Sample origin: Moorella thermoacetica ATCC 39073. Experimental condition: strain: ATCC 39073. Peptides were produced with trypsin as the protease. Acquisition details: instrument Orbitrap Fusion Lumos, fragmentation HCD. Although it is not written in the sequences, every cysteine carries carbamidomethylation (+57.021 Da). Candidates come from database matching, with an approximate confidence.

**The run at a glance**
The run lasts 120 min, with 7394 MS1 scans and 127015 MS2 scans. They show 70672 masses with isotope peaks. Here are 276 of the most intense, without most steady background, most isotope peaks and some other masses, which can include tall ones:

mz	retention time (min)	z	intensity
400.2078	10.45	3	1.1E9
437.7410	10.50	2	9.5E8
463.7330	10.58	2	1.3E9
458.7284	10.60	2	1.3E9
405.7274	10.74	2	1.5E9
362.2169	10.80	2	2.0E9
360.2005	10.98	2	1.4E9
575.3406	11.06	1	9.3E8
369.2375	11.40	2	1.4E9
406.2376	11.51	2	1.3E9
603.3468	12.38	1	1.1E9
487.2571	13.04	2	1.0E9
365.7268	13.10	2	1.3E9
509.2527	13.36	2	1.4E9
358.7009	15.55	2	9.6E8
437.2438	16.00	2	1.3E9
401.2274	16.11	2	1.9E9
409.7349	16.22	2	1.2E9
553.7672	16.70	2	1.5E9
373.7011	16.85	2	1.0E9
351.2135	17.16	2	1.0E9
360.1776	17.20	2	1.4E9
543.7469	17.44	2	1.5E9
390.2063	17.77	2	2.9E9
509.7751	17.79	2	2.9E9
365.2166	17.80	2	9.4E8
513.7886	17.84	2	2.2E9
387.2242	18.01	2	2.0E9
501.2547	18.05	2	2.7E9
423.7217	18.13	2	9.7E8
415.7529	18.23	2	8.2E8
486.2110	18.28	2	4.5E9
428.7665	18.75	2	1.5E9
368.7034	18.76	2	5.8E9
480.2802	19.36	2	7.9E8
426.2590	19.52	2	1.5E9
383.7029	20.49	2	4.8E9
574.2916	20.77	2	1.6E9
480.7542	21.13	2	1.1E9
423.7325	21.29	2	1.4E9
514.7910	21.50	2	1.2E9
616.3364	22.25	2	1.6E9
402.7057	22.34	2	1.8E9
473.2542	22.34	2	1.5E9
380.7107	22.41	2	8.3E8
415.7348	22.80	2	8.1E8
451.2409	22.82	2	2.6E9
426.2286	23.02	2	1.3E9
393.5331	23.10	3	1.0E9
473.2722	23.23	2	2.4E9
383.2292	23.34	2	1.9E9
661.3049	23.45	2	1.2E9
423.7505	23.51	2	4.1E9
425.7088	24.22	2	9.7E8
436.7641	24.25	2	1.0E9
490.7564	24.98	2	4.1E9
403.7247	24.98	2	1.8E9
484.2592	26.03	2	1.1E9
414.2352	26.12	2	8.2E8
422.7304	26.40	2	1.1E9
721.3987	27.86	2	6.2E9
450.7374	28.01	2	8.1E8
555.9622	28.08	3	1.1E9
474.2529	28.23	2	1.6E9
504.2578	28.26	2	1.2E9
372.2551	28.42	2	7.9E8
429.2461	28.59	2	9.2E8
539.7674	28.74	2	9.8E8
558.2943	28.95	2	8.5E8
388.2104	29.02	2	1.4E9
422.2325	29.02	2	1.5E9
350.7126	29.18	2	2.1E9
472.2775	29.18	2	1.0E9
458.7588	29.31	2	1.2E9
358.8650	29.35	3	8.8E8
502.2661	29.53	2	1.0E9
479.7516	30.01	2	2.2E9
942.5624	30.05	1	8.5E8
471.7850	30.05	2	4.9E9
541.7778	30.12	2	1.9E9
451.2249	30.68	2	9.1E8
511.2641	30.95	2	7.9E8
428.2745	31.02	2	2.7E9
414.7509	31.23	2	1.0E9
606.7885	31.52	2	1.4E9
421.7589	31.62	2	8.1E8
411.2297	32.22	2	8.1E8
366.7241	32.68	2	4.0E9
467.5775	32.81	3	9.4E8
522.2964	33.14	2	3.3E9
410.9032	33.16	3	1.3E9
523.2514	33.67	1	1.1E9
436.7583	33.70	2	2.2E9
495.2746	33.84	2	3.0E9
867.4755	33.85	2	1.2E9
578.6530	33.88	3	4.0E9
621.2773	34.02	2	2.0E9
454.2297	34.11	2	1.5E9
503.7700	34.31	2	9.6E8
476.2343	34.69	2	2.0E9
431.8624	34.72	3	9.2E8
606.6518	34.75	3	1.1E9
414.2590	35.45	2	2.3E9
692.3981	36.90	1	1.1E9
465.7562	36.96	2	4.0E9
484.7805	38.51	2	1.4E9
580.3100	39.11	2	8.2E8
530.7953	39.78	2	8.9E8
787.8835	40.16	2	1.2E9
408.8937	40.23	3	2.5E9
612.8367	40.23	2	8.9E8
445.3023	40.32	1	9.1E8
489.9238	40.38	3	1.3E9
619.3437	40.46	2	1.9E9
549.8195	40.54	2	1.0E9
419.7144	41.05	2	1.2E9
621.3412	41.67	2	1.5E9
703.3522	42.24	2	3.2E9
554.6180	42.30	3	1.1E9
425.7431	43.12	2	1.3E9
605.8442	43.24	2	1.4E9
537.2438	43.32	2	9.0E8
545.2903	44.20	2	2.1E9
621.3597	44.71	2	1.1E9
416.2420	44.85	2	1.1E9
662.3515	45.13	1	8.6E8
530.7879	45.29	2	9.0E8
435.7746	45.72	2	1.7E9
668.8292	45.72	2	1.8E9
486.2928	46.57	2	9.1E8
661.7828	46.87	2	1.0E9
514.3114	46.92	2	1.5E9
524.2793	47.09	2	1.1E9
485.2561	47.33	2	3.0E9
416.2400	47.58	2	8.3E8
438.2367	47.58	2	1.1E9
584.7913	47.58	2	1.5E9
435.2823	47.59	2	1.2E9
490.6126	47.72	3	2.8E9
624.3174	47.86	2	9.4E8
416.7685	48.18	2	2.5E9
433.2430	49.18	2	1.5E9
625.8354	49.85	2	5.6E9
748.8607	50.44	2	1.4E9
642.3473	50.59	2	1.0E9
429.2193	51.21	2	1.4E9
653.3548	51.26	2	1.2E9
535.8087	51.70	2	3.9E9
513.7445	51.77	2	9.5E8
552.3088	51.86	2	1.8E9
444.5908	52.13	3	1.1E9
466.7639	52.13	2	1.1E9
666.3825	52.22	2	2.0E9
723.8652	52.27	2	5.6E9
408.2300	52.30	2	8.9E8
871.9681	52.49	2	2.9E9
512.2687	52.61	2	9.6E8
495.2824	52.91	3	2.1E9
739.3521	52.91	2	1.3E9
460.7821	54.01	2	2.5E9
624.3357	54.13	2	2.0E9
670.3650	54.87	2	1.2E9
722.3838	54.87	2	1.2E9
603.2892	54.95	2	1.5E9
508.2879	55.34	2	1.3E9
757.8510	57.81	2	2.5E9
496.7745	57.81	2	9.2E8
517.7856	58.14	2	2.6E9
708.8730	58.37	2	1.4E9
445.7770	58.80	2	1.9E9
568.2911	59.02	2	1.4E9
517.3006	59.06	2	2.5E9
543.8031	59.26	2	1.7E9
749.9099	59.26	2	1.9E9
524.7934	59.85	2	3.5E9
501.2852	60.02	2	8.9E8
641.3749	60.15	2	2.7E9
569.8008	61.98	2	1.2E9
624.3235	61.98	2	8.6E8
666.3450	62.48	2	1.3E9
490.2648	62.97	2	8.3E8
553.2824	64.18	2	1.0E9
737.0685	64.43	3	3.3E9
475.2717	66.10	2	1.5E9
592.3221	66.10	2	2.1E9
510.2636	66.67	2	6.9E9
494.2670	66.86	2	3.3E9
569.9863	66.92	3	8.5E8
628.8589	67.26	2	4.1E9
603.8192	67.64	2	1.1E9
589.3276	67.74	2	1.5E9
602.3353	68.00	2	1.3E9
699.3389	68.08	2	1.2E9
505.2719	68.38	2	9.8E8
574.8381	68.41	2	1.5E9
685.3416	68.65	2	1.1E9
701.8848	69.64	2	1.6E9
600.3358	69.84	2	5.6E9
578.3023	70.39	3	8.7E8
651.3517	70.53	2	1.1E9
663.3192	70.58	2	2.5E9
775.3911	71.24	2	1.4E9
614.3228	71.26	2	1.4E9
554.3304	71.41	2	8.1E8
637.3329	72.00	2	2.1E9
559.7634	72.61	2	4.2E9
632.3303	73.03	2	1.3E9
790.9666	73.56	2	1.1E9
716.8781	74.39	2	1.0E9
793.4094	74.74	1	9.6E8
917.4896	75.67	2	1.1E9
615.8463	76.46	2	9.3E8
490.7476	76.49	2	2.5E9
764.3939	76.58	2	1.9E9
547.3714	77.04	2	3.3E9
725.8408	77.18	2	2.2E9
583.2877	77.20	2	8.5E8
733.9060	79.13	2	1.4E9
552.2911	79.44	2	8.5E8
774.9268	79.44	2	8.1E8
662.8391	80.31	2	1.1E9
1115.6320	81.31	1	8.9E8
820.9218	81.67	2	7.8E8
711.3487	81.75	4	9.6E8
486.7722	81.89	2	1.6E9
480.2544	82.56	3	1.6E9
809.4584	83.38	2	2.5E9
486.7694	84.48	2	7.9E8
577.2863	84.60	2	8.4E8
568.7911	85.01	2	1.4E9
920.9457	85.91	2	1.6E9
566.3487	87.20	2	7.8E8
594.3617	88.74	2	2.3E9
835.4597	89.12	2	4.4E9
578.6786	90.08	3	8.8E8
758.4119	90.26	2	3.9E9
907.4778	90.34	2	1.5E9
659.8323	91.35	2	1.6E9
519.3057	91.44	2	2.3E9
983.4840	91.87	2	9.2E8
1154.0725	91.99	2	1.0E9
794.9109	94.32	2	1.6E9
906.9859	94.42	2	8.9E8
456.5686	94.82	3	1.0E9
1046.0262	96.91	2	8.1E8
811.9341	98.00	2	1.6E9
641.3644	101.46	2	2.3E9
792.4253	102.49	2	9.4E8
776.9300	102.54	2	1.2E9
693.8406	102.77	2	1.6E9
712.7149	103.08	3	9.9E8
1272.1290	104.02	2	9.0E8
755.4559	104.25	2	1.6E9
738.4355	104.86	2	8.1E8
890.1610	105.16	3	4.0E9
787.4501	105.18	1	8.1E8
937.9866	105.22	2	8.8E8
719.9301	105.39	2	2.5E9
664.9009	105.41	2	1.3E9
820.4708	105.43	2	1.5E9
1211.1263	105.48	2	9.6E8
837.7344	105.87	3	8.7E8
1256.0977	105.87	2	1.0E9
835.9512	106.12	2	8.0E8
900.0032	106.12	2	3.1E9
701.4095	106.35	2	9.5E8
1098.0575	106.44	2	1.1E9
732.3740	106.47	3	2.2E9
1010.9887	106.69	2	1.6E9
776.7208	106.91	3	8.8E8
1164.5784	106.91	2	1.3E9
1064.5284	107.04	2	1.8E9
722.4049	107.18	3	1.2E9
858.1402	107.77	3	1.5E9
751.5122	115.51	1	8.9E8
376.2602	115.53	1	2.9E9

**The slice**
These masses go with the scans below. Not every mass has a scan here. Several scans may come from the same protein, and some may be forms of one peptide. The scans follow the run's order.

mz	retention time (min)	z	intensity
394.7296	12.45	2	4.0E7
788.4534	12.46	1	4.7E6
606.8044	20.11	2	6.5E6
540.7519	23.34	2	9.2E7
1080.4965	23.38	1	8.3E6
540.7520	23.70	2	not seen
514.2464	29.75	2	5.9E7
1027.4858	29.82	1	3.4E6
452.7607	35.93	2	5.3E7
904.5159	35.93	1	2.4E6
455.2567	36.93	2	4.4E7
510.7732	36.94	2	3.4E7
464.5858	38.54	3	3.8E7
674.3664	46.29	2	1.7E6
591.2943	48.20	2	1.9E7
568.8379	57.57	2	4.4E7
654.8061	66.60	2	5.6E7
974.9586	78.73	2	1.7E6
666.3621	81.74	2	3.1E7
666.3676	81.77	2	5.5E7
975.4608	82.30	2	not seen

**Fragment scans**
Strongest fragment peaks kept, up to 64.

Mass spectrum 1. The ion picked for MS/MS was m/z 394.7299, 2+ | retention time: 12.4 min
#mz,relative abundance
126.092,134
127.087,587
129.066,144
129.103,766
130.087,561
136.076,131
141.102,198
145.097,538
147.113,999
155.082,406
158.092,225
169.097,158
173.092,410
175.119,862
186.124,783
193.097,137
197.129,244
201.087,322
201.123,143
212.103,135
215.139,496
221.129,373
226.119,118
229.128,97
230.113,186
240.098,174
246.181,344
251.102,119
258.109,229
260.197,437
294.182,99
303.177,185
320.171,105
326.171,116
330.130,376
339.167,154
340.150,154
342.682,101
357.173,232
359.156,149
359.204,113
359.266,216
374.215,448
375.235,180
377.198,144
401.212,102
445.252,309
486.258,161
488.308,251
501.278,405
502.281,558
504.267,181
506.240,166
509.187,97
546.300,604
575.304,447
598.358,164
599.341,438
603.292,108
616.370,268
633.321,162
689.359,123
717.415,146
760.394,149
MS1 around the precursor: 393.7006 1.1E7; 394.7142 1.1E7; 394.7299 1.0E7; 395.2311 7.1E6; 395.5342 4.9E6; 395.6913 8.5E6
Peak identities: y1 at 147.113, y2 at 260.197, y3 at 359.266, y4 at 488.308, y5 at 616.370, y6 at 717.415, b2 at 173.092, y1-H2O at 129.103, y1-NH3 at 130.087, y5-H2O at 598.358, y5-NH3 at 599.341, b2-H2O at 155.082, a2 at 145.097, internal-TQE at 359.156
Putative peptide: ATQEVLK
Est. probability: 99%
Source protein: DUF4352 domain-containing protein (Moth_0486, Q2RL73)
Probable second peptide in the scan: EITAAGAR (2+), giving y1 at 175.119, y3 at 303.177, y4 at 374.215, y5 at 445.252, b5 at 486.258, y6 at 546.300

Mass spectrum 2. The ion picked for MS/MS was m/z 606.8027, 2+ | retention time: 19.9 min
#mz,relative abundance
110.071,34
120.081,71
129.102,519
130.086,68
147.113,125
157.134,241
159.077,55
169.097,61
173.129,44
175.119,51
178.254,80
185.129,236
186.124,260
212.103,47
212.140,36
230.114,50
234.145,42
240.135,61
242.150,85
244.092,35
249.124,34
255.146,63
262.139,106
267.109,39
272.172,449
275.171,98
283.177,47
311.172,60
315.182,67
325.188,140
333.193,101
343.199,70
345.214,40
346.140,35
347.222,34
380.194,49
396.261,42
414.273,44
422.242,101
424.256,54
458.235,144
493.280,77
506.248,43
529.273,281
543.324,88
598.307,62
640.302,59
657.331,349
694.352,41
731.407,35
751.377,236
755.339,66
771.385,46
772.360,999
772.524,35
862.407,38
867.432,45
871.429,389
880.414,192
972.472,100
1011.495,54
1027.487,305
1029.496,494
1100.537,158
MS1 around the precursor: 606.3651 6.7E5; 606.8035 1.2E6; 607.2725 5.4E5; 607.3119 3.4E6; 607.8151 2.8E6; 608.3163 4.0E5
Peak identities: y1 at 147.113, y3 at 275.171, y4 at 422.242, y5 at 493.280, y7 at 694.352, y8 at 751.377, y9 at 880.414, y10 at 1027.487, b2 at 186.124, b3 at 333.193, y1-H2O at 129.102, y1-NH3 at 130.086, y9-H2O at 862.407, b2-NH3 at 169.097, b3-H2O at 315.182, immonium F at 120.081
Putative peptide: GKFEGSNAFGAK
Est. probability: 99%
Source protein: DUF4352 domain-containing protein (Moth_0486, Q2RL73)

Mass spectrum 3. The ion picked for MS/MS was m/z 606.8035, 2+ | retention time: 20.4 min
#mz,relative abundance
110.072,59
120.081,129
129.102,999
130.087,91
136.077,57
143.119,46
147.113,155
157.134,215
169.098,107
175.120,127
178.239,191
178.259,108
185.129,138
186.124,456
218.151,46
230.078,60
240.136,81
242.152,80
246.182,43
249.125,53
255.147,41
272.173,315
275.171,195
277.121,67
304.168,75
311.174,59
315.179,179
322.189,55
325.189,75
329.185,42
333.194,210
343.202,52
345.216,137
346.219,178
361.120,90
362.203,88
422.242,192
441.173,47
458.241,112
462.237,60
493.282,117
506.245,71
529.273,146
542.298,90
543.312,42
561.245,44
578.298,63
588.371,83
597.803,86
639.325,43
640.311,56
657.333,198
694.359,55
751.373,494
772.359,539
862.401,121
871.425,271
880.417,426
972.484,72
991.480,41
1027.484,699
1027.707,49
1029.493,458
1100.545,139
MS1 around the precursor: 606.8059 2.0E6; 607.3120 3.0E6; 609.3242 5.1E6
The same precursor as scan 2 and at about the same time. Recurring here: that scan's y1, y3, y4, y5, y7, y8, y9 and y10.
Peak identities: y1 at 147.113, y2 at 218.151, y3 at 275.171, y4 at 422.242, y5 at 493.282, y6²⁺ at 304.168, y7 at 694.359, y8 at 751.373, y9 at 880.417, y10 at 1027.484, y11²⁺ at 578.298, b2 at 186.124, b3 at 333.194, b4 at 462.237, y1-H2O at 129.102, y1-NH3 at 130.087, y9-H2O at 862.401, b2-NH3 at 169.098, b3-H2O at 315.179, p-H2O²⁺ at 597.803, immonium F at 120.081
Putative peptide: GKFEGSNAFGAK
Est. probability: 99%
Source protein: DUF4352 domain-containing protein (Moth_0486, Q2RL73)

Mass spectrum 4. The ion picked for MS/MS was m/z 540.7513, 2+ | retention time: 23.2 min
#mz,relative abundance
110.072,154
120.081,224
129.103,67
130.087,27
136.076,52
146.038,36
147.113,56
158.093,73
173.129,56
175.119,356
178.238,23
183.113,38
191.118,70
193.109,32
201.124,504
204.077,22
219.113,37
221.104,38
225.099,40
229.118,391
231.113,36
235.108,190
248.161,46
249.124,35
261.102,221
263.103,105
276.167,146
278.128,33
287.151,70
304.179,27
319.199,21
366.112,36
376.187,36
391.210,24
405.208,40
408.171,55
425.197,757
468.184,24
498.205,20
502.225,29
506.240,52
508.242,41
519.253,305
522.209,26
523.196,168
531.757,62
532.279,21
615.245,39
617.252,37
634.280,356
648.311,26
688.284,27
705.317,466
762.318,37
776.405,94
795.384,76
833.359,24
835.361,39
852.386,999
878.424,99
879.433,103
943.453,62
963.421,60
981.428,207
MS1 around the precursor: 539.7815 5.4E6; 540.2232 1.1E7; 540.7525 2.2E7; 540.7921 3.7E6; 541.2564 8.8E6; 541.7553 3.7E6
Peak identities: y1 at 175.119, y2 at 276.167, y3 at 405.208, y4 at 519.253, y5 at 634.280, y6 at 705.317, y7 at 852.386, y8 at 981.428, b2 at 229.118, b3 at 376.187, y1-NH3 at 158.093, y4-NH3 at 502.225, y5-NH3 at 617.252, y6-NH3 at 688.284, y7-NH3 at 835.361, y8-H2O at 963.421, a2 at 201.124, internal-FA-CO at 191.118, internal-FA at 219.113, immonium F at 120.081
Putative peptide: VEFADNETR
Est. probability: 99%
Source protein: DUF4352 domain-containing protein (Moth_0486, Q2RL73)

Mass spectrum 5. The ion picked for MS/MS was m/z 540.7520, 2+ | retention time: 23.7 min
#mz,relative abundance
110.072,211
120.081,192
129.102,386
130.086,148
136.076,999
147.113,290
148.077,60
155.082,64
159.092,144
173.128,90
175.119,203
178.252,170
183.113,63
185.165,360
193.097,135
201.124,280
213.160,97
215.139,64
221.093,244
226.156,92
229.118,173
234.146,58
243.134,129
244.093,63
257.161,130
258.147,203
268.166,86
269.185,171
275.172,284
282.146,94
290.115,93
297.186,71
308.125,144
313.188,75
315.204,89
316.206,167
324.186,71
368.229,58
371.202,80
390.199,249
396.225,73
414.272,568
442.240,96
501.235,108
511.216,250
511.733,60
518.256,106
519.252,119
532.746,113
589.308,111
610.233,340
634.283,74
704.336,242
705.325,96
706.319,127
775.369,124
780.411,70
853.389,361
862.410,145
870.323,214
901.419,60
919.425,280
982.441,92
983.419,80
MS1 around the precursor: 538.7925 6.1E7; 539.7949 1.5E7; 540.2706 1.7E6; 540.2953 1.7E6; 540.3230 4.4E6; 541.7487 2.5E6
Same precursor as scan 4 and at about the same time. The peaks in common include scan 4's b2, y1, y4, y5 and y6.
Peak identities: y1 at 175.119, y4 at 519.252, y5 at 634.283, y6 at 705.325, b2 at 229.118, y4-H2O at 501.235, a2 at 201.124, immonium F at 120.081
Putative peptide: VEFADNETR
Est. probability: 90%
Source protein: DUF4352 domain-containing protein (Moth_0486, Q2RL73)

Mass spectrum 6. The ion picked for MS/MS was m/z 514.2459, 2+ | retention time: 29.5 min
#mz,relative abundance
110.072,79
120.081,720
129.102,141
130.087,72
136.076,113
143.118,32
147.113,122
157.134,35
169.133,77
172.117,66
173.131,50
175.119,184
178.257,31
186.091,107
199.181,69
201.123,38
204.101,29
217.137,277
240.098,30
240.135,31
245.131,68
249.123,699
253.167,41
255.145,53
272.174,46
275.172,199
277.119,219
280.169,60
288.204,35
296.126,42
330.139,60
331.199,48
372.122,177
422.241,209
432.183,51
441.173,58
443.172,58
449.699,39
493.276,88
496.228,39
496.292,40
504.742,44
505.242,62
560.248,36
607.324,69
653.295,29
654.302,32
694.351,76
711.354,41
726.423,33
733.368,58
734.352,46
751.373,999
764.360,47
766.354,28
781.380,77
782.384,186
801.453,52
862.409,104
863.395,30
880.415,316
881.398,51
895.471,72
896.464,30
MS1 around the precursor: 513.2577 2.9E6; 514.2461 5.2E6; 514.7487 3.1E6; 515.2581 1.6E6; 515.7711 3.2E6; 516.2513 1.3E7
Relative to scan 2, the neutral mass is about 185.11 Da lighter. The peaks in common include scan 2's y1, y3, y4, y5, y7, y8 and y9.
Peak identities: y1 at 147.113, y3 at 275.172, y4 at 422.241, y5 at 493.276, y6 at 607.324, y7 at 694.351, y8 at 751.373, y9 at 880.415, b2 at 277.119, y1-H2O at 129.102, y1-NH3 at 130.087, y2-NH3 at 201.123, y8-H2O at 733.368, y8-NH3 at 734.352, y9-H2O at 862.409, y9-NH3 at 863.395, a2 at 249.123, p-H2O²⁺ at 505.242, internal-GSNA at 330.139, immonium F at 120.081
Putative peptide: FEGSNAFGAK
Est. probability: 99%
Source protein: DUF4352 domain-containing protein (Moth_0486, Q2RL73)

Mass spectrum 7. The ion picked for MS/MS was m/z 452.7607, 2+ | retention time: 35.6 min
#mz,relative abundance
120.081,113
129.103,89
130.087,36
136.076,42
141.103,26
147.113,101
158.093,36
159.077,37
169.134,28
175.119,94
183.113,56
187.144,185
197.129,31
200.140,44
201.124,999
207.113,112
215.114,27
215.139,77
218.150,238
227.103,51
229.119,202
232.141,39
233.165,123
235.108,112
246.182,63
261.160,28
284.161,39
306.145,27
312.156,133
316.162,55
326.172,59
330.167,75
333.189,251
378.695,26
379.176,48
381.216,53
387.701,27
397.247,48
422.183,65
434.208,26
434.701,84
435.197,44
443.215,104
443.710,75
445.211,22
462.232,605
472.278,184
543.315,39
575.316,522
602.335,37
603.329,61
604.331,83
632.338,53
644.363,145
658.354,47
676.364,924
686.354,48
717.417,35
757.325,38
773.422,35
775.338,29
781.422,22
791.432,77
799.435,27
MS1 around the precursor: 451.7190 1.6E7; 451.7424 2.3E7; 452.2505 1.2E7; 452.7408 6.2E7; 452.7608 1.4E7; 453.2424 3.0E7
Peak identities: y1 at 147.113, y2 at 246.182, y4 at 472.278, y5 at 543.315, y6 at 644.363, y7 at 791.432, b2 at 261.160, y1-H2O at 129.103, y1-NH3 at 130.087, y7-H2O at 773.422, a2 at 233.165, immonium F at 120.081
Putative peptide: IFTAPEVK
Est. probability: 90%
Source protein: DUF4352 domain-containing protein (Moth_0486, Q2RL73)
Probable second peptide in the scan: DLTLETGR (2+), giving y1 at 175.119, b2 at 229.119, y2 at 232.141, b3 at 330.167, y3 at 333.189, y4 at 462.232, y5 at 575.316, y6 at 676.364

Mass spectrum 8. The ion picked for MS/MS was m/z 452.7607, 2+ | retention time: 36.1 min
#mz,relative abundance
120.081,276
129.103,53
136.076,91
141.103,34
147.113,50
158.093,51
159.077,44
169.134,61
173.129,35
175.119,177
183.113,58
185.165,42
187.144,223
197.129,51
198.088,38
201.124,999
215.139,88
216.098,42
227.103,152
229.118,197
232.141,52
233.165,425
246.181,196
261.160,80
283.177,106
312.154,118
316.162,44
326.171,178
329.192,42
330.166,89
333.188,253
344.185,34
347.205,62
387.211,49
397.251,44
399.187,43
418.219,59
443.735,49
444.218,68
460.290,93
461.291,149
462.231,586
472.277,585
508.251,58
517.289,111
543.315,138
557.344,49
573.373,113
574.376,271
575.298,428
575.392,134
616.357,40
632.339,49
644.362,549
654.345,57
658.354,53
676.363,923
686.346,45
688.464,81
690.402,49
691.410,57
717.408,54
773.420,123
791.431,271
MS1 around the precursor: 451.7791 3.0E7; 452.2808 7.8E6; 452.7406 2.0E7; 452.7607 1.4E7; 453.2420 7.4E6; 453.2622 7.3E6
The same precursor as scan 7 and at about the same time. The peaks in common include that scan's b2, y1, y2, y4, y5, y6 and y7.
Peak identities: y1 at 147.113, y2 at 246.181, y4 at 472.277, y5 at 543.315, y6 at 644.362, y7 at 791.431, b2 at 261.160, y1-H2O at 129.103, y7-H2O at 773.420, y7-H2O²⁺ at 387.211, a2 at 233.165, internal-PEV at 326.171, internal-TAPE at 399.187, immonium F at 120.081
Putative peptide: IFTAPEVK
Est. probability: 99%
Source protein: DUF4352 domain-containing protein (Moth_0486, Q2RL73)
Probable second peptide in the scan: DLTLETGR (2+), giving y1 at 175.119, b2 at 229.118, y2 at 232.141, b3 at 330.166, y3 at 333.188, y4 at 462.231, y6 at 676.363

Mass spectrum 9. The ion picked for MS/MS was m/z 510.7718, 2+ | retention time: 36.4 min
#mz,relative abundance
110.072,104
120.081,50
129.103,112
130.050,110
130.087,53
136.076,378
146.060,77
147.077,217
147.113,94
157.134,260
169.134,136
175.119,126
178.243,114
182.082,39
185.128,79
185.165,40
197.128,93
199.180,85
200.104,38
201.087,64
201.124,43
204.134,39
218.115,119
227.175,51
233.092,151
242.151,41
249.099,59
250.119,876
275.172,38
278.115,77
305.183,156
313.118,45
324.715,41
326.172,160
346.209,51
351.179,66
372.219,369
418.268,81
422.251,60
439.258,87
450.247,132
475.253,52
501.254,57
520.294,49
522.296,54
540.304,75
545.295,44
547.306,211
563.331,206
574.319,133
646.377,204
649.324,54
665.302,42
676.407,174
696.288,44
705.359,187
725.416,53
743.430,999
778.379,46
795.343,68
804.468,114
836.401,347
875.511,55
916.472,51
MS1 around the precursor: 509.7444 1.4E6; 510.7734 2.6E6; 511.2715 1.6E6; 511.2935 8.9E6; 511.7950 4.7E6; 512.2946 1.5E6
Peak identities: y1 at 147.113, y2 at 204.134, y3 at 305.183, y4 at 418.268, y5 at 547.306, y6 at 646.377, y7 at 743.430, y7²⁺ at 372.219, b2 at 278.115, y1-H2O at 129.103, y1-NH3 at 130.087, y4-NH3²⁺ at 201.124, y7-H2O at 725.416, a2 at 250.119, internal-PV-CO at 169.134, internal-PV at 197.128, internal-PVE at 326.172, internal-PVEL at 439.258, internal-PVELT at 540.304, immonium Y at 136.076
Putative peptide: NYPVELTGK
Est. probability: 99%
Source protein: DUF4352 domain-containing protein (Moth_0486, Q2RL73)

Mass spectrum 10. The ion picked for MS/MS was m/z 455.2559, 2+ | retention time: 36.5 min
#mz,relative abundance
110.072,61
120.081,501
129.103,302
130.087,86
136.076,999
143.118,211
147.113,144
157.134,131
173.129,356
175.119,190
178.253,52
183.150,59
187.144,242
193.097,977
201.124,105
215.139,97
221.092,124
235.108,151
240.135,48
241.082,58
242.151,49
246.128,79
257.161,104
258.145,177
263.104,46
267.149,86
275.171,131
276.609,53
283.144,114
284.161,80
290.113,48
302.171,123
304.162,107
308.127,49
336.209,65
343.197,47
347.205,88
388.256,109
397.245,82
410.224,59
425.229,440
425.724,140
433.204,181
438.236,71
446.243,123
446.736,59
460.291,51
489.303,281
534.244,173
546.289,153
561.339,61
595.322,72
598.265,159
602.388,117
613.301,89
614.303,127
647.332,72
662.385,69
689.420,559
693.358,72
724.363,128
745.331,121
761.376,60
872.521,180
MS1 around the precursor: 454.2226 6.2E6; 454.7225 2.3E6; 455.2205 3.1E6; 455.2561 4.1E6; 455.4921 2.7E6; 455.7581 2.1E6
Peak identities: y1 at 147.113, y2 at 275.171, y3 at 388.256, y4 at 489.303, y5 at 602.388, y6 at 689.420, b2 at 221.092, b3 at 308.127, y1-H2O at 129.103, y1-NH3 at 130.087, y2-H2O at 257.161, y2-NH3 at 258.145, y6-H2O²⁺ at 336.209, b3-H2O at 290.113, a2 at 193.097, internal-SIT-H2O at 284.161, internal-SIT at 302.171, internal-TLQ at 343.197, immonium Y at 136.076
Putative peptide: GYSITLQK
Est. probability: 99%
Source protein: DUF4352 domain-containing protein (Moth_0486, Q2RL73)

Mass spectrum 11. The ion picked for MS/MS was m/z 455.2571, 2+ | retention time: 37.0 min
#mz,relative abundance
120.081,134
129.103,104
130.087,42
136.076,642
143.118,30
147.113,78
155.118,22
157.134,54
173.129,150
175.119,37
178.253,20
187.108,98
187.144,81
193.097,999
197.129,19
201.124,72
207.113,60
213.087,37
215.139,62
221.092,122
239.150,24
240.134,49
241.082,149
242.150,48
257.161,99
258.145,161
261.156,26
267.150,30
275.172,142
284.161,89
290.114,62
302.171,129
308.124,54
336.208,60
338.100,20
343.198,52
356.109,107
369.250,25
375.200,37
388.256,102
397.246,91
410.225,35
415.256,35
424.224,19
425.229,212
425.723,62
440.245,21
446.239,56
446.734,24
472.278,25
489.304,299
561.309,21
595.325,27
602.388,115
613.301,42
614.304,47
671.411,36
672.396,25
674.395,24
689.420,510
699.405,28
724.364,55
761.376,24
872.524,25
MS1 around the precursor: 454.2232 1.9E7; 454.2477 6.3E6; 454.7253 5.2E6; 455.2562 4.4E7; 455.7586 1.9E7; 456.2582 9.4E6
The same precursor as scan 10 and at about the same time. Recurring here: scan 10's b2, b3, y1, y2, y3, y4, y5 and y6.
Peak identities: y1 at 147.113, y2 at 275.172, y3 at 388.256, y4 at 489.304, y5 at 602.388, y6 at 689.420, b2 at 221.092, b3 at 308.124, y1-H2O at 129.103, y1-NH3 at 130.087, y2-H2O at 257.161, y2-NH3 at 258.145, y4-NH3 at 472.278, y6-H2O at 671.411, y6-NH3 at 672.396, y6-H2O²⁺ at 336.208, b3-H2O at 290.114, a2 at 193.097, internal-SI-CO at 173.129, internal-IT-CO at 187.144, internal-IT-H2O at 197.129, internal-SI at 201.124, internal-IT at 215.139, internal-LQ at 242.150, internal-SIT-H2O at 284.161, internal-SIT at 302.171, internal-TLQ at 343.198, internal-SITL at 415.256, immonium Y at 136.076
Putative peptide: GYSITLQK
Est. probability: 99%
Source protein: DUF4352 domain-containing protein (Moth_0486, Q2RL73)

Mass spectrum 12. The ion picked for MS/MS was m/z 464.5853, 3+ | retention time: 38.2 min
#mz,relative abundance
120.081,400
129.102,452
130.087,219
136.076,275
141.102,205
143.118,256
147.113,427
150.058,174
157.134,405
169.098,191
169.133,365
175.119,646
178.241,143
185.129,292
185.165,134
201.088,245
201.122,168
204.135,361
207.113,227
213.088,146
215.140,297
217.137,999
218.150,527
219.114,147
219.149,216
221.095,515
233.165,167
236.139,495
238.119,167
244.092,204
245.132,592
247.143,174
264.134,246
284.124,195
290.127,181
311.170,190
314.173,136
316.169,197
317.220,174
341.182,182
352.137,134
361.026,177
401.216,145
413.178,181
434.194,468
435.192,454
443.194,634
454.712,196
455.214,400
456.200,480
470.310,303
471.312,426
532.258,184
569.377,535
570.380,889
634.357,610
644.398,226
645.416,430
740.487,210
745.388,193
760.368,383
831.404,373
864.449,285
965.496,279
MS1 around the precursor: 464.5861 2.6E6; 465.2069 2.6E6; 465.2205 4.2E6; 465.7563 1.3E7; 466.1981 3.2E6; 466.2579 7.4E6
Peak identities: y1 at 147.113, y5 at 634.357, y7 at 864.449, y8 at 965.496, b2 at 185.129, b3 at 314.173, y1-H2O at 129.102, y1-NH3 at 130.087, y6-H2O at 745.388, a2 at 157.134, immonium F at 120.081
Putative peptide: LAELTTEPDKFK
Est. probability: 99%
Source protein: DUF4352 domain-containing protein (Moth_0486, Q2RL73)

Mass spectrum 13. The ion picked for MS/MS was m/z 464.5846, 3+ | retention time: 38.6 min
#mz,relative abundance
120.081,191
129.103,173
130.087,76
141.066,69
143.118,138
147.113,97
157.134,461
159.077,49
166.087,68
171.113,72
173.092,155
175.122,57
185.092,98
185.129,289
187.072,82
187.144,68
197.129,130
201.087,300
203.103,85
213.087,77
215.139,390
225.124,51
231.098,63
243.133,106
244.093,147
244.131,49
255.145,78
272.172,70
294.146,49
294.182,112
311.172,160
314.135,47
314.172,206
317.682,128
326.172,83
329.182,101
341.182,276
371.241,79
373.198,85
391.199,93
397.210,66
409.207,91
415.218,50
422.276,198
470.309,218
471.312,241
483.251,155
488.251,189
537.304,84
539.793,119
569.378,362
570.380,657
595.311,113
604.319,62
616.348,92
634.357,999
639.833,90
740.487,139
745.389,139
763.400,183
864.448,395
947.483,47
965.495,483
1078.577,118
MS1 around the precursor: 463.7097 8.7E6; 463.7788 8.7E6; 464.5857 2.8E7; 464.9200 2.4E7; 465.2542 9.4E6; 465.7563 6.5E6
Same precursor as scan 12 and at about the same time. Recurring here: scan 12's b2, b3, y1, y5, y7 and y8.
Peak identities: y1 at 147.113, y2 at 294.182, y3 at 422.276, y4 at 537.304, y5 at 634.357, y5²⁺ at 317.682, y6 at 763.400, y7 at 864.448, y8 at 965.495, y8²⁺ at 483.251, y9 at 1078.577, y9²⁺ at 539.793, y10²⁺ at 604.319, y11²⁺ at 639.833, b2 at 185.129, b3 at 314.172, y1-H2O at 129.103, y1-NH3 at 130.087, y5-H2O at 616.348, y6-H2O at 745.389, y6-H2O²⁺ at 373.198, y8-H2O at 947.483, y10-H2O²⁺ at 595.311, a2 at 157.134, internal-AE-CO at 173.092, internal-PD-CO at 185.092, internal-LT-CO at 187.144, internal-LT-H2O at 197.129, internal-AE at 201.087, internal-TT at 203.103, internal-PD at 213.087, internal-LT at 215.139, internal-EL-H2O at 225.124, internal-TE at 231.098, internal-EL at 243.133, internal-DK at 244.131, internal-PDK at 341.182, internal-DKF at 391.199, internal-AELT at 415.218, internal-PDKF at 488.251, immonium F at 120.081
Putative peptide: LAELTTEPDKFK
Est. probability: 99%
Source protein: DUF4352 domain-containing protein (Moth_0486, Q2RL73)
Probable second peptide in the scan: ADGIVVVPR (2+), giving b2 at 187.072, b3 at 244.093, y2 at 272.172, y3 at 371.241, y4 at 470.309, y5 at 569.378

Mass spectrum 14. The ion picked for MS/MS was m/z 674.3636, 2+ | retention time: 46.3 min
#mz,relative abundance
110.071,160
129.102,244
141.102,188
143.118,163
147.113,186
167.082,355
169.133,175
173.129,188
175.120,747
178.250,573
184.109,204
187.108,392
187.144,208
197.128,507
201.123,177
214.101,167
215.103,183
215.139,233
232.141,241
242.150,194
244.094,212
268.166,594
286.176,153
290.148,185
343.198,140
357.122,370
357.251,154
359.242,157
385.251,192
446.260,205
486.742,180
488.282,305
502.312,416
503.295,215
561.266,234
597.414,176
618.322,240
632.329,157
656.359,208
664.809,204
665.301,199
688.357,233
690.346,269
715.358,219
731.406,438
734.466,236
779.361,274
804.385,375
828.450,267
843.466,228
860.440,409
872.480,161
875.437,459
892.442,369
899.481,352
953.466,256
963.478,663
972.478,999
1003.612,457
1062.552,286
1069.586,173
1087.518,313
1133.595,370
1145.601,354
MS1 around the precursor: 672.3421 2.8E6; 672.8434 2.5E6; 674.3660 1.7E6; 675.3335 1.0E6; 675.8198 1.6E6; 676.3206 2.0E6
Peak identities: y1 at 147.113, y4 at 446.260, y6 at 632.329, y7 at 779.361, y8 at 892.442, y9 at 963.478, y10 at 1062.552, y11 at 1133.595, b2 at 215.139, b3 at 286.176, b4 at 385.251, y1-H2O at 129.102, y7-CH4SO at 715.358, y8-CH4SO at 828.450, y9-CH4SO at 899.481, y11-CH4SO at 1069.586, b2-H2O at 197.128, b3-H2O at 268.166, a2 at 187.144, a4 at 357.251, internal-AVA at 242.150, internal-TAVA at 343.198
Putative peptide: ITAVAIM(ox)ADAVEK
Est. probability: 99%
Source protein: DUF4352 domain-containing protein (Moth_0486, Q2RL73)

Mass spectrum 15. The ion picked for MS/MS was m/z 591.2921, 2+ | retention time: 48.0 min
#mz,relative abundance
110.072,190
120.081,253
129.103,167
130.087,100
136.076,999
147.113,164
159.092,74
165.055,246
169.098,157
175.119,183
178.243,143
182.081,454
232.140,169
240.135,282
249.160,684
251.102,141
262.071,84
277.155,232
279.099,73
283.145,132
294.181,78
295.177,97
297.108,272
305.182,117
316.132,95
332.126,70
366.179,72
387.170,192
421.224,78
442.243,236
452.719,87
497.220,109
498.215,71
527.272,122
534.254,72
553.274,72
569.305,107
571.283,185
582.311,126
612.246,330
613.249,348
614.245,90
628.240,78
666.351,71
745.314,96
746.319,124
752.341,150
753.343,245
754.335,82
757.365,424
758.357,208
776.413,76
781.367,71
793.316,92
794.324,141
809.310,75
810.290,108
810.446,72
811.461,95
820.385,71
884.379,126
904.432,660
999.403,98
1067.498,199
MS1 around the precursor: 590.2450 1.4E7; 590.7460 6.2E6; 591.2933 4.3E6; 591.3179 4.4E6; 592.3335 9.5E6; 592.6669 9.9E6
Peak identities: y1 at 147.113, y3 at 305.182, y4 at 442.243, y5 at 571.283, y6 at 757.365, y7 at 904.432, y7²⁺ at 452.719, y8 at 1067.498, y8²⁺ at 534.254, b2 at 277.155, y1-H2O at 129.103, y1-NH3 at 130.087, y5-H2O at 553.274, a2 at 249.160, internal-WE at 316.132, internal-YFW at 497.220, immonium H at 110.072, immonium F at 120.081, immonium Y at 136.076, immonium W at 159.092
Putative peptide: IYFWEHSAK selected as M+1
Est. probability: 99%
Source protein: DUF4352 domain-containing protein (Moth_0486, Q2RL73)

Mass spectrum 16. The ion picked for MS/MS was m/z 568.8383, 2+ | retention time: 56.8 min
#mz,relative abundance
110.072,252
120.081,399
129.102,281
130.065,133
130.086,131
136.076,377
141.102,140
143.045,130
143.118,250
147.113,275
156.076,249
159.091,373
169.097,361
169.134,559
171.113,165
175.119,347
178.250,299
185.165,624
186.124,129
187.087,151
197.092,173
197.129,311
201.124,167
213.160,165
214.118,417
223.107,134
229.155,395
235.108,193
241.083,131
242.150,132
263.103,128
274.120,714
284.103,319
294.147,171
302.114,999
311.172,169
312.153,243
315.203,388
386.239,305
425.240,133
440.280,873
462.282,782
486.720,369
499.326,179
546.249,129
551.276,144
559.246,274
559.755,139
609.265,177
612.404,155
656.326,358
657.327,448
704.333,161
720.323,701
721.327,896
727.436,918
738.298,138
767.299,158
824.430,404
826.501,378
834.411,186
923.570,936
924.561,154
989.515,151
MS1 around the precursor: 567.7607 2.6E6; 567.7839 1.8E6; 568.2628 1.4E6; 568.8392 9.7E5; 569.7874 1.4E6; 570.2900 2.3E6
Peak identities: y1 at 147.113, y3 at 315.203, y4 at 386.239, y5 at 499.326, y6 at 612.404, y7 at 727.436, y8 at 826.501, y9²⁺ at 462.282, b2 at 214.118, b3 at 311.172, y1-H2O at 129.102, y1-NH3 at 130.086, y2-NH3 at 201.124, b2-NH3 at 197.092, b3-NH3 at 294.147, a2 at 186.124, internal-PVD at 312.153, internal-PVDI at 425.240
Putative peptide: VNPVDIIAPAK
Est. probability: 99%
Source protein: DUF4352 domain-containing protein (Moth_0486, Q2RL73)

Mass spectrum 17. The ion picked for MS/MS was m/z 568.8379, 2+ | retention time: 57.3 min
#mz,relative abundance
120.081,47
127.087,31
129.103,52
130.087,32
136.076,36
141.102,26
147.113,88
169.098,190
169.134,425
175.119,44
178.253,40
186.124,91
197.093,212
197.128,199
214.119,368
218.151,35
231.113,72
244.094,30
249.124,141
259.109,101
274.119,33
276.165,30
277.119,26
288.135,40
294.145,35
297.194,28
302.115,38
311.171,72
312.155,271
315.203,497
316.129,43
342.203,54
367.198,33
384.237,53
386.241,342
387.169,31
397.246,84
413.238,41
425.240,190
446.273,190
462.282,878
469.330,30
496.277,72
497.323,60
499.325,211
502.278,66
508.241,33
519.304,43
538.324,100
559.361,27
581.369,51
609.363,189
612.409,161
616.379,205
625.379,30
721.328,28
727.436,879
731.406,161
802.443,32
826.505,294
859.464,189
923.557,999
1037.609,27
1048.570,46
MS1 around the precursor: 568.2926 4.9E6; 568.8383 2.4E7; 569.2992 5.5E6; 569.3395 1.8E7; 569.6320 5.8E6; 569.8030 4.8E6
Same precursor as scan 16. Recurring here: that scan's y1, y3, y4, y5, y6, y7, y8 and y9²⁺.
Peak identities: y1 at 147.113, y2 at 218.151, y3 at 315.203, y4 at 386.241, y5 at 499.325, y6 at 612.409, y7 at 727.436, y8 at 826.505, y9 at 923.557, y9²⁺ at 462.282, y10 at 1037.609, y10²⁺ at 519.304, b2 at 214.119, b3 at 311.171, y1-H2O at 129.103, y1-NH3 at 130.087, y3-H2O at 297.194, b2-NH3 at 197.093, b3-NH3 at 294.145, b5-NH3 at 508.241, a2 at 186.124, internal-AP-CO at 141.102, internal-AP at 169.098, internal-PV-CO at 169.134, internal-PV at 197.128, internal-PVD at 312.155, internal-DII at 342.203, internal-DIIA at 413.238, internal-PVDI at 425.240, internal-PVDII at 538.324, internal-PVDIIA at 609.363
Putative peptide: VNPVDIIAPAK
Est. probability: 99%
Source protein: DUF4352 domain-containing protein (Moth_0486, Q2RL73)
Probable second peptide in the scan: EFGADGIGLTR (2+), giving y1 at 175.119, y2 at 276.165, b2 at 277.119, y4 at 446.273, y5 at 559.361, y6 at 616.379, y7 at 731.406, y8 at 802.443, y9 at 859.464

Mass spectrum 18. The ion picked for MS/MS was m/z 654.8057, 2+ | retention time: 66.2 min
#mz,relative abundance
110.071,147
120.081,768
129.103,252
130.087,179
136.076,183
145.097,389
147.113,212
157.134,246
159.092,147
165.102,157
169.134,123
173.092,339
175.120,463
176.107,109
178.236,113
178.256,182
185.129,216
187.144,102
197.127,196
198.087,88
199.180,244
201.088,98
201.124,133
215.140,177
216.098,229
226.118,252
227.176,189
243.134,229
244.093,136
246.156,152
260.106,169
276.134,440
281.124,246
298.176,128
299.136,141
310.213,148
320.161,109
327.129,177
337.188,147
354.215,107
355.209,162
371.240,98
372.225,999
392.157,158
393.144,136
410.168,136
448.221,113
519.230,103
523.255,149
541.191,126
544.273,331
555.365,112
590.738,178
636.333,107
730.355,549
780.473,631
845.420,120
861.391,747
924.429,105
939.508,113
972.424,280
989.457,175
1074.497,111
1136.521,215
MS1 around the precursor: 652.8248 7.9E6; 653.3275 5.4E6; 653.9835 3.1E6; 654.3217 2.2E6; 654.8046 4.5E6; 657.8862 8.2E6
Peak identities: y1 at 147.113, y3 at 372.225, y5 at 544.273, y6 at 730.355, y7 at 861.391, y8 at 989.457, y9 at 1136.521, b2 at 173.092, b3 at 320.161, b4 at 448.221, y1-H2O at 129.103, y1-NH3 at 130.087, y3-H2O at 354.215, y8-NH3 at 972.424, a2 at 145.097, immonium F at 120.081, immonium W at 159.092
Putative peptide: TAFQMWGDPQK
Est. probability: 99%
Source protein: DUF4352 domain-containing protein (Moth_0486, Q2RL73)

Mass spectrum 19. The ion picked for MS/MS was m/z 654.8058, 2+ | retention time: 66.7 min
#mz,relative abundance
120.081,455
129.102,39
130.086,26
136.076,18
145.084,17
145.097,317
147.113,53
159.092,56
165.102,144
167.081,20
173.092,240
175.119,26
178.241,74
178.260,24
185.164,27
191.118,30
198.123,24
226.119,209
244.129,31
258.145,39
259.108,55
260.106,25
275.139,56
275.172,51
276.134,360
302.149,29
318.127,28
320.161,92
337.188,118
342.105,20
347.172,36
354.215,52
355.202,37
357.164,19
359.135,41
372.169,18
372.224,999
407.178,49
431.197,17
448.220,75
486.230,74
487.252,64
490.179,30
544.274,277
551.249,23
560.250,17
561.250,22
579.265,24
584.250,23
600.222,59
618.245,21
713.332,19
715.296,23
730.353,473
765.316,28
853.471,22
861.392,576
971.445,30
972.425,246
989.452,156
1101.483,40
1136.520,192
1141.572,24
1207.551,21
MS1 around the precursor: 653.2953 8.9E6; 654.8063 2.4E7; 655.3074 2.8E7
The same precursor as scan 18 and at about the same time. Shared peaks include that scan's b4, y1, y3, y5, y6, y7, y8 and y9.
Peak identities: y1 at 147.113, y2 at 275.172, y3 at 372.224, y4 at 487.252, y5 at 544.274, y6 at 730.353, y7 at 861.392, y7²⁺ at 431.197, y8 at 989.452, y9 at 1136.520, y10 at 1207.551, b2 at 173.092, b3 at 320.161, b4 at 448.220, b5 at 579.265, y1-H2O at 129.102, y1-NH3 at 130.086, y2-NH3 at 258.145, y3-H2O at 354.215, y6-NH3 at 713.332, y6-NH3²⁺ at 357.164, y8-H2O at 971.445, y8-NH3 at 972.425, y9-NH3²⁺ at 560.250, b3-H2O at 302.149, b5-H2O at 561.250, a2 at 145.097, internal-PQ-CO at 198.123, internal-PQ at 226.119, internal-QM at 260.106, internal-FQ at 276.134, internal-MW at 318.127, internal-AFQ at 347.172, internal-WGD at 359.135, internal-FQM at 407.178, internal-MWGD at 490.179, immonium F at 120.081, immonium W at 159.092
Putative peptide: TAFQMWGDPQK
Est. probability: 99%
Source protein: DUF4352 domain-containing protein (Moth_0486, Q2RL73)

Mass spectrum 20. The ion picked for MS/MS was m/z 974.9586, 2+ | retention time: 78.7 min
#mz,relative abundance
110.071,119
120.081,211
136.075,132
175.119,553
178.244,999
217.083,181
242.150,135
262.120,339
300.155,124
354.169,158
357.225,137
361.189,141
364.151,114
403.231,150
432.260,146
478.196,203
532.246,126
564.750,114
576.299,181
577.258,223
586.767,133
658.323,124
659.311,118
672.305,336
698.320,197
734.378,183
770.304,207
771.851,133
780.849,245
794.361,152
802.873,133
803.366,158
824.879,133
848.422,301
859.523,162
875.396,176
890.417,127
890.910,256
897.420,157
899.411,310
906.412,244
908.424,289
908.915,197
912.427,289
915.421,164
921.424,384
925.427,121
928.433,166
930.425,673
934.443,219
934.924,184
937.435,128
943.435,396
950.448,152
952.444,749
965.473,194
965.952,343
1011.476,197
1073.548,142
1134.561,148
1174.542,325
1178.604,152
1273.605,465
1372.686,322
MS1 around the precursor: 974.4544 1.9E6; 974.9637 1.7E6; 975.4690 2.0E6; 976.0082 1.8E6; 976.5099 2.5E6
Peak identities: y5 at 576.299, y7 at 734.378, y8 at 848.422, y9 at 1011.476, y10 at 1174.542, y11 at 1273.605, y12 at 1372.686, b2 at 217.083, b3 at 364.151, b4 at 478.196, b5 at 577.258, b6-H2O at 658.323, b6-NH3 at 659.311, b8-NH3 at 921.424, p-H2O²⁺ at 965.952, internal-FNV at 361.189, immonium F at 120.081, immonium Y at 136.075
Putative peptide: SEFNVVVYYNGTSNDIK
Est. probability: 90%
Source protein: DUF4352 domain-containing protein (Moth_0486, Q2RL73)

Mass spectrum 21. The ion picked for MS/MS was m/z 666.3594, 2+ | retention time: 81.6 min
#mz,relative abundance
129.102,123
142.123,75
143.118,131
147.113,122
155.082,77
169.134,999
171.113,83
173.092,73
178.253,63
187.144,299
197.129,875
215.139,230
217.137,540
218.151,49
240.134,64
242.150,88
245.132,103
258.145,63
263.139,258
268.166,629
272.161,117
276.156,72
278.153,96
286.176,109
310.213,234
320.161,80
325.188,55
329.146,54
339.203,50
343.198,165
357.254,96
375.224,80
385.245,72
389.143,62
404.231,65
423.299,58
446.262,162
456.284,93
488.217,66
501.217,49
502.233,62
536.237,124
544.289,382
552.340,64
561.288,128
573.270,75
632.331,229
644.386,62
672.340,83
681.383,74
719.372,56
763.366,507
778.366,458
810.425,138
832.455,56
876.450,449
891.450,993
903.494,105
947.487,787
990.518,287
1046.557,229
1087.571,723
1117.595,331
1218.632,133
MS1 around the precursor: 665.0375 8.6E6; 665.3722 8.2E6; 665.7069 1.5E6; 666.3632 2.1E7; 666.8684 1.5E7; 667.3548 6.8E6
Compared with scan 14, the neutral mass is about 16.01 Da lighter. Recurring here: scan 14's b2, b3, b4, y1, y4 and y6. Moved by the same mass: scan 14's y7 to 763.366, y8 to 876.450, y9 to 947.487, y10 to 1046.557, y11 to 1117.595.
Peak identities: y1 at 147.113, y2 at 276.156, y3 at 375.224, y4 at 446.262, y5 at 561.288, y6 at 632.331, y7 at 763.366, y8 at 876.450, y9 at 947.487, y10 at 1046.557, y11 at 1117.595, y12 at 1218.632, b2 at 215.139, b3 at 286.176, b4 at 385.245, b5 at 456.284, y1-H2O at 129.102, y2-H2O at 258.145, b2-H2O at 197.129, b3-H2O at 268.166, a2 at 187.144, internal-AV-CO at 143.118, internal-TA-H2O at 155.082, internal-AV at 171.113, internal-TA at 173.092, internal-IM-CO at 217.137, internal-AVA at 242.150, internal-IM at 245.132, internal-TAV at 272.161, internal-TAVA at 343.198
Putative peptide: ITAVAIMADAVEK
Est. probability: 90%
Source protein: DUF4352 domain-containing protein (Moth_0486, Q2RL73)

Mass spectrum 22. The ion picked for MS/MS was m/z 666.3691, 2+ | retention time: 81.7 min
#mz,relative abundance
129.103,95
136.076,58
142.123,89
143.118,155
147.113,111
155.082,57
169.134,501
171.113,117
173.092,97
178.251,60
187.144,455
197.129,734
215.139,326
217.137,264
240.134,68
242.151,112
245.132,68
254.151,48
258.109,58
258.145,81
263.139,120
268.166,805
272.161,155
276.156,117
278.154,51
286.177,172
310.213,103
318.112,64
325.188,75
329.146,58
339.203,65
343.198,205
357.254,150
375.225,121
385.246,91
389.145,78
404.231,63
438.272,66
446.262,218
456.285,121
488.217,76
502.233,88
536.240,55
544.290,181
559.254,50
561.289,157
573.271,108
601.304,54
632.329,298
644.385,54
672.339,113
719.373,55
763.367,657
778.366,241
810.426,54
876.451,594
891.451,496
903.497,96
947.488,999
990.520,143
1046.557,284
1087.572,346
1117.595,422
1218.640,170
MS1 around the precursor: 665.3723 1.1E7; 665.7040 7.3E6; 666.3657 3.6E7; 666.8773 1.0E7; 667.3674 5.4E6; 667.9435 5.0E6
The same precursor as scan 21 and at about the same time. The peaks in common include that scan's y5, y6, y7, y8, y9, y10, y11 and y12.
Peak identities: y1 at 147.113, y2 at 276.156, y3 at 375.225, y4 at 446.262, y5 at 561.289, y6 at 632.329, y7 at 763.367, y8 at 876.451, y9 at 947.488, y10 at 1046.557, y11 at 1117.595, y12 at 1218.640, b2 at 215.139, b3 at 286.177, b4 at 385.246, b5 at 456.285, y1-H2O at 129.103, y2-H2O at 258.145, b2-H2O at 197.129, b3-H2O at 268.166, b5-H2O at 438.272, a2 at 187.144, internal-AV-CO at 143.118, internal-TA-H2O at 155.082, internal-AV at 171.113, internal-TA at 173.092, internal-AVA at 242.151, internal-TAV-H2O at 254.151, internal-ADA at 258.109, internal-TAV at 272.161, internal-MAD at 318.112, internal-TAVA at 343.198
Putative peptide: ITAVAIMADAVEK
Est. probability: 99%
Source protein: DUF4352 domain-containing protein (Moth_0486, Q2RL73)
Probable second peptide in the scan: IMPVILEEEMK (2+), giving b2 at 245.132, y2 at 278.154, y4 at 536.240, y6 at 778.366, y7 at 891.451, y8 at 990.520, y9 at 1087.572

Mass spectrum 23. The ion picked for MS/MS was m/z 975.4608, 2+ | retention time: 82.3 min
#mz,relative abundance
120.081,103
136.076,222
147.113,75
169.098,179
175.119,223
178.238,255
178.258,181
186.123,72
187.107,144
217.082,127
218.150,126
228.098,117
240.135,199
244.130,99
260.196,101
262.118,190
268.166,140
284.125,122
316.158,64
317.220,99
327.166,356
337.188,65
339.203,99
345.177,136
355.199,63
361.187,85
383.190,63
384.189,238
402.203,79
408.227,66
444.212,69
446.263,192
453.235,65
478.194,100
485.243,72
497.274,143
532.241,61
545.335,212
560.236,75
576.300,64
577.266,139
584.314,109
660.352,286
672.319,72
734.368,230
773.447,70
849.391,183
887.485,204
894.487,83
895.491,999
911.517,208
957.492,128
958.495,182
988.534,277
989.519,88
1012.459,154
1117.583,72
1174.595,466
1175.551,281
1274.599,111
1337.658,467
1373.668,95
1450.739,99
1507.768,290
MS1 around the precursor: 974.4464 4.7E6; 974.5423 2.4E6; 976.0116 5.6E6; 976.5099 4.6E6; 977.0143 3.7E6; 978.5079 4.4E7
Compared with scan 20, this peptide measures about 1.00 Da heavier. Shared peaks include scan 20's b2, b4, b5, y5 and y7. Shifted by that mass: scan 20's y9 to 1012.459, y11 to 1274.599, y12 to 1373.668.
Peak identities: y1 at 147.113, y2 at 260.196, y5 at 576.300, y7 at 734.368, y8 at 849.391, y9 at 1012.459, y11 at 1274.599, y12 at 1373.668, b2 at 217.082, b4 at 478.194, b5 at 577.266, b5-NH3 at 560.236, immonium F at 120.081, immonium Y at 136.076
Putative peptide: SEFNVVVYYN(deam)GTSNDIK
Est. probability: 99%
Source protein: DUF4352 domain-containing protein (Moth_0486, Q2RL73)

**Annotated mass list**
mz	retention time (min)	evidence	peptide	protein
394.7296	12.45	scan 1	ATQEVLK	DUF4352 domain-containing protein (Q2RL73)
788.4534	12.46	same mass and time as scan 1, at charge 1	ATQEVLK	DUF4352 domain-containing protein (Q2RL73)
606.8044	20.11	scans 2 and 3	GKFEGSNAFGAK	DUF4352 domain-containing protein (Q2RL73)
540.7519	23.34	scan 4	VEFADNETR	DUF4352 domain-containing protein (Q2RL73)
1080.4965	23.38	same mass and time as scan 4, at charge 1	VEFADNETR	DUF4352 domain-containing protein (Q2RL73)
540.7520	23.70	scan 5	VEFADNETR	DUF4352 domain-containing protein (Q2RL73)
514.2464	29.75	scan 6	FEGSNAFGAK	DUF4352 domain-containing protein (Q2RL73)
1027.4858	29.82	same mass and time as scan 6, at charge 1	FEGSNAFGAK	DUF4352 domain-containing protein (Q2RL73)
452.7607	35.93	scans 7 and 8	IFTAPEVK	DUF4352 domain-containing protein (Q2RL73)
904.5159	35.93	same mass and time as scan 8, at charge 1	IFTAPEVK	DUF4352 domain-containing protein (Q2RL73)
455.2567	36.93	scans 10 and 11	GYSITLQK	DUF4352 domain-containing protein (Q2RL73)
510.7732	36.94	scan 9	NYPVELTGK	DUF4352 domain-containing protein (Q2RL73)
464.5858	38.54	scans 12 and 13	LAELTTEPDKFK	DUF4352 domain-containing protein (Q2RL73)
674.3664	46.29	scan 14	ITAVAIM(ox)ADAVEK	DUF4352 domain-containing protein (Q2RL73)
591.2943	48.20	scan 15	IYFWEHSAK selected as M+1	DUF4352 domain-containing protein (Q2RL73)
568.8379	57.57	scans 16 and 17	VNPVDIIAPAK	DUF4352 domain-containing protein (Q2RL73)
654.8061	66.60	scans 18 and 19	TAFQMWGDPQK	DUF4352 domain-containing protein (Q2RL73)
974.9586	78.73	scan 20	SEFNVVVYYNGTSNDIK	DUF4352 domain-containing protein (Q2RL73)
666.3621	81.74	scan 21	ITAVAIMADAVEK	DUF4352 domain-containing protein (Q2RL73)
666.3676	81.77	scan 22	ITAVAIMADAVEK	DUF4352 domain-containing protein (Q2RL73)
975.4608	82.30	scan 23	SEFNVVVYYN(deam)GTSNDIK	DUF4352 domain-containing protein (Q2RL73)

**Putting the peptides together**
- Scans 1, 2, 3, 4, 5, 6, 7, 8, 9, 10, 11, 12, 13, 14, 15, 16, 17, 18, 19, 20, 21, 22 and 23: 13 peptides of DUF4352 domain-containing protein (Moth_0486, Q2RL73). These scans cover residues 35-41, 45-73, 77-104, 117-152, 165-181 and 194-202 of its 271 residues.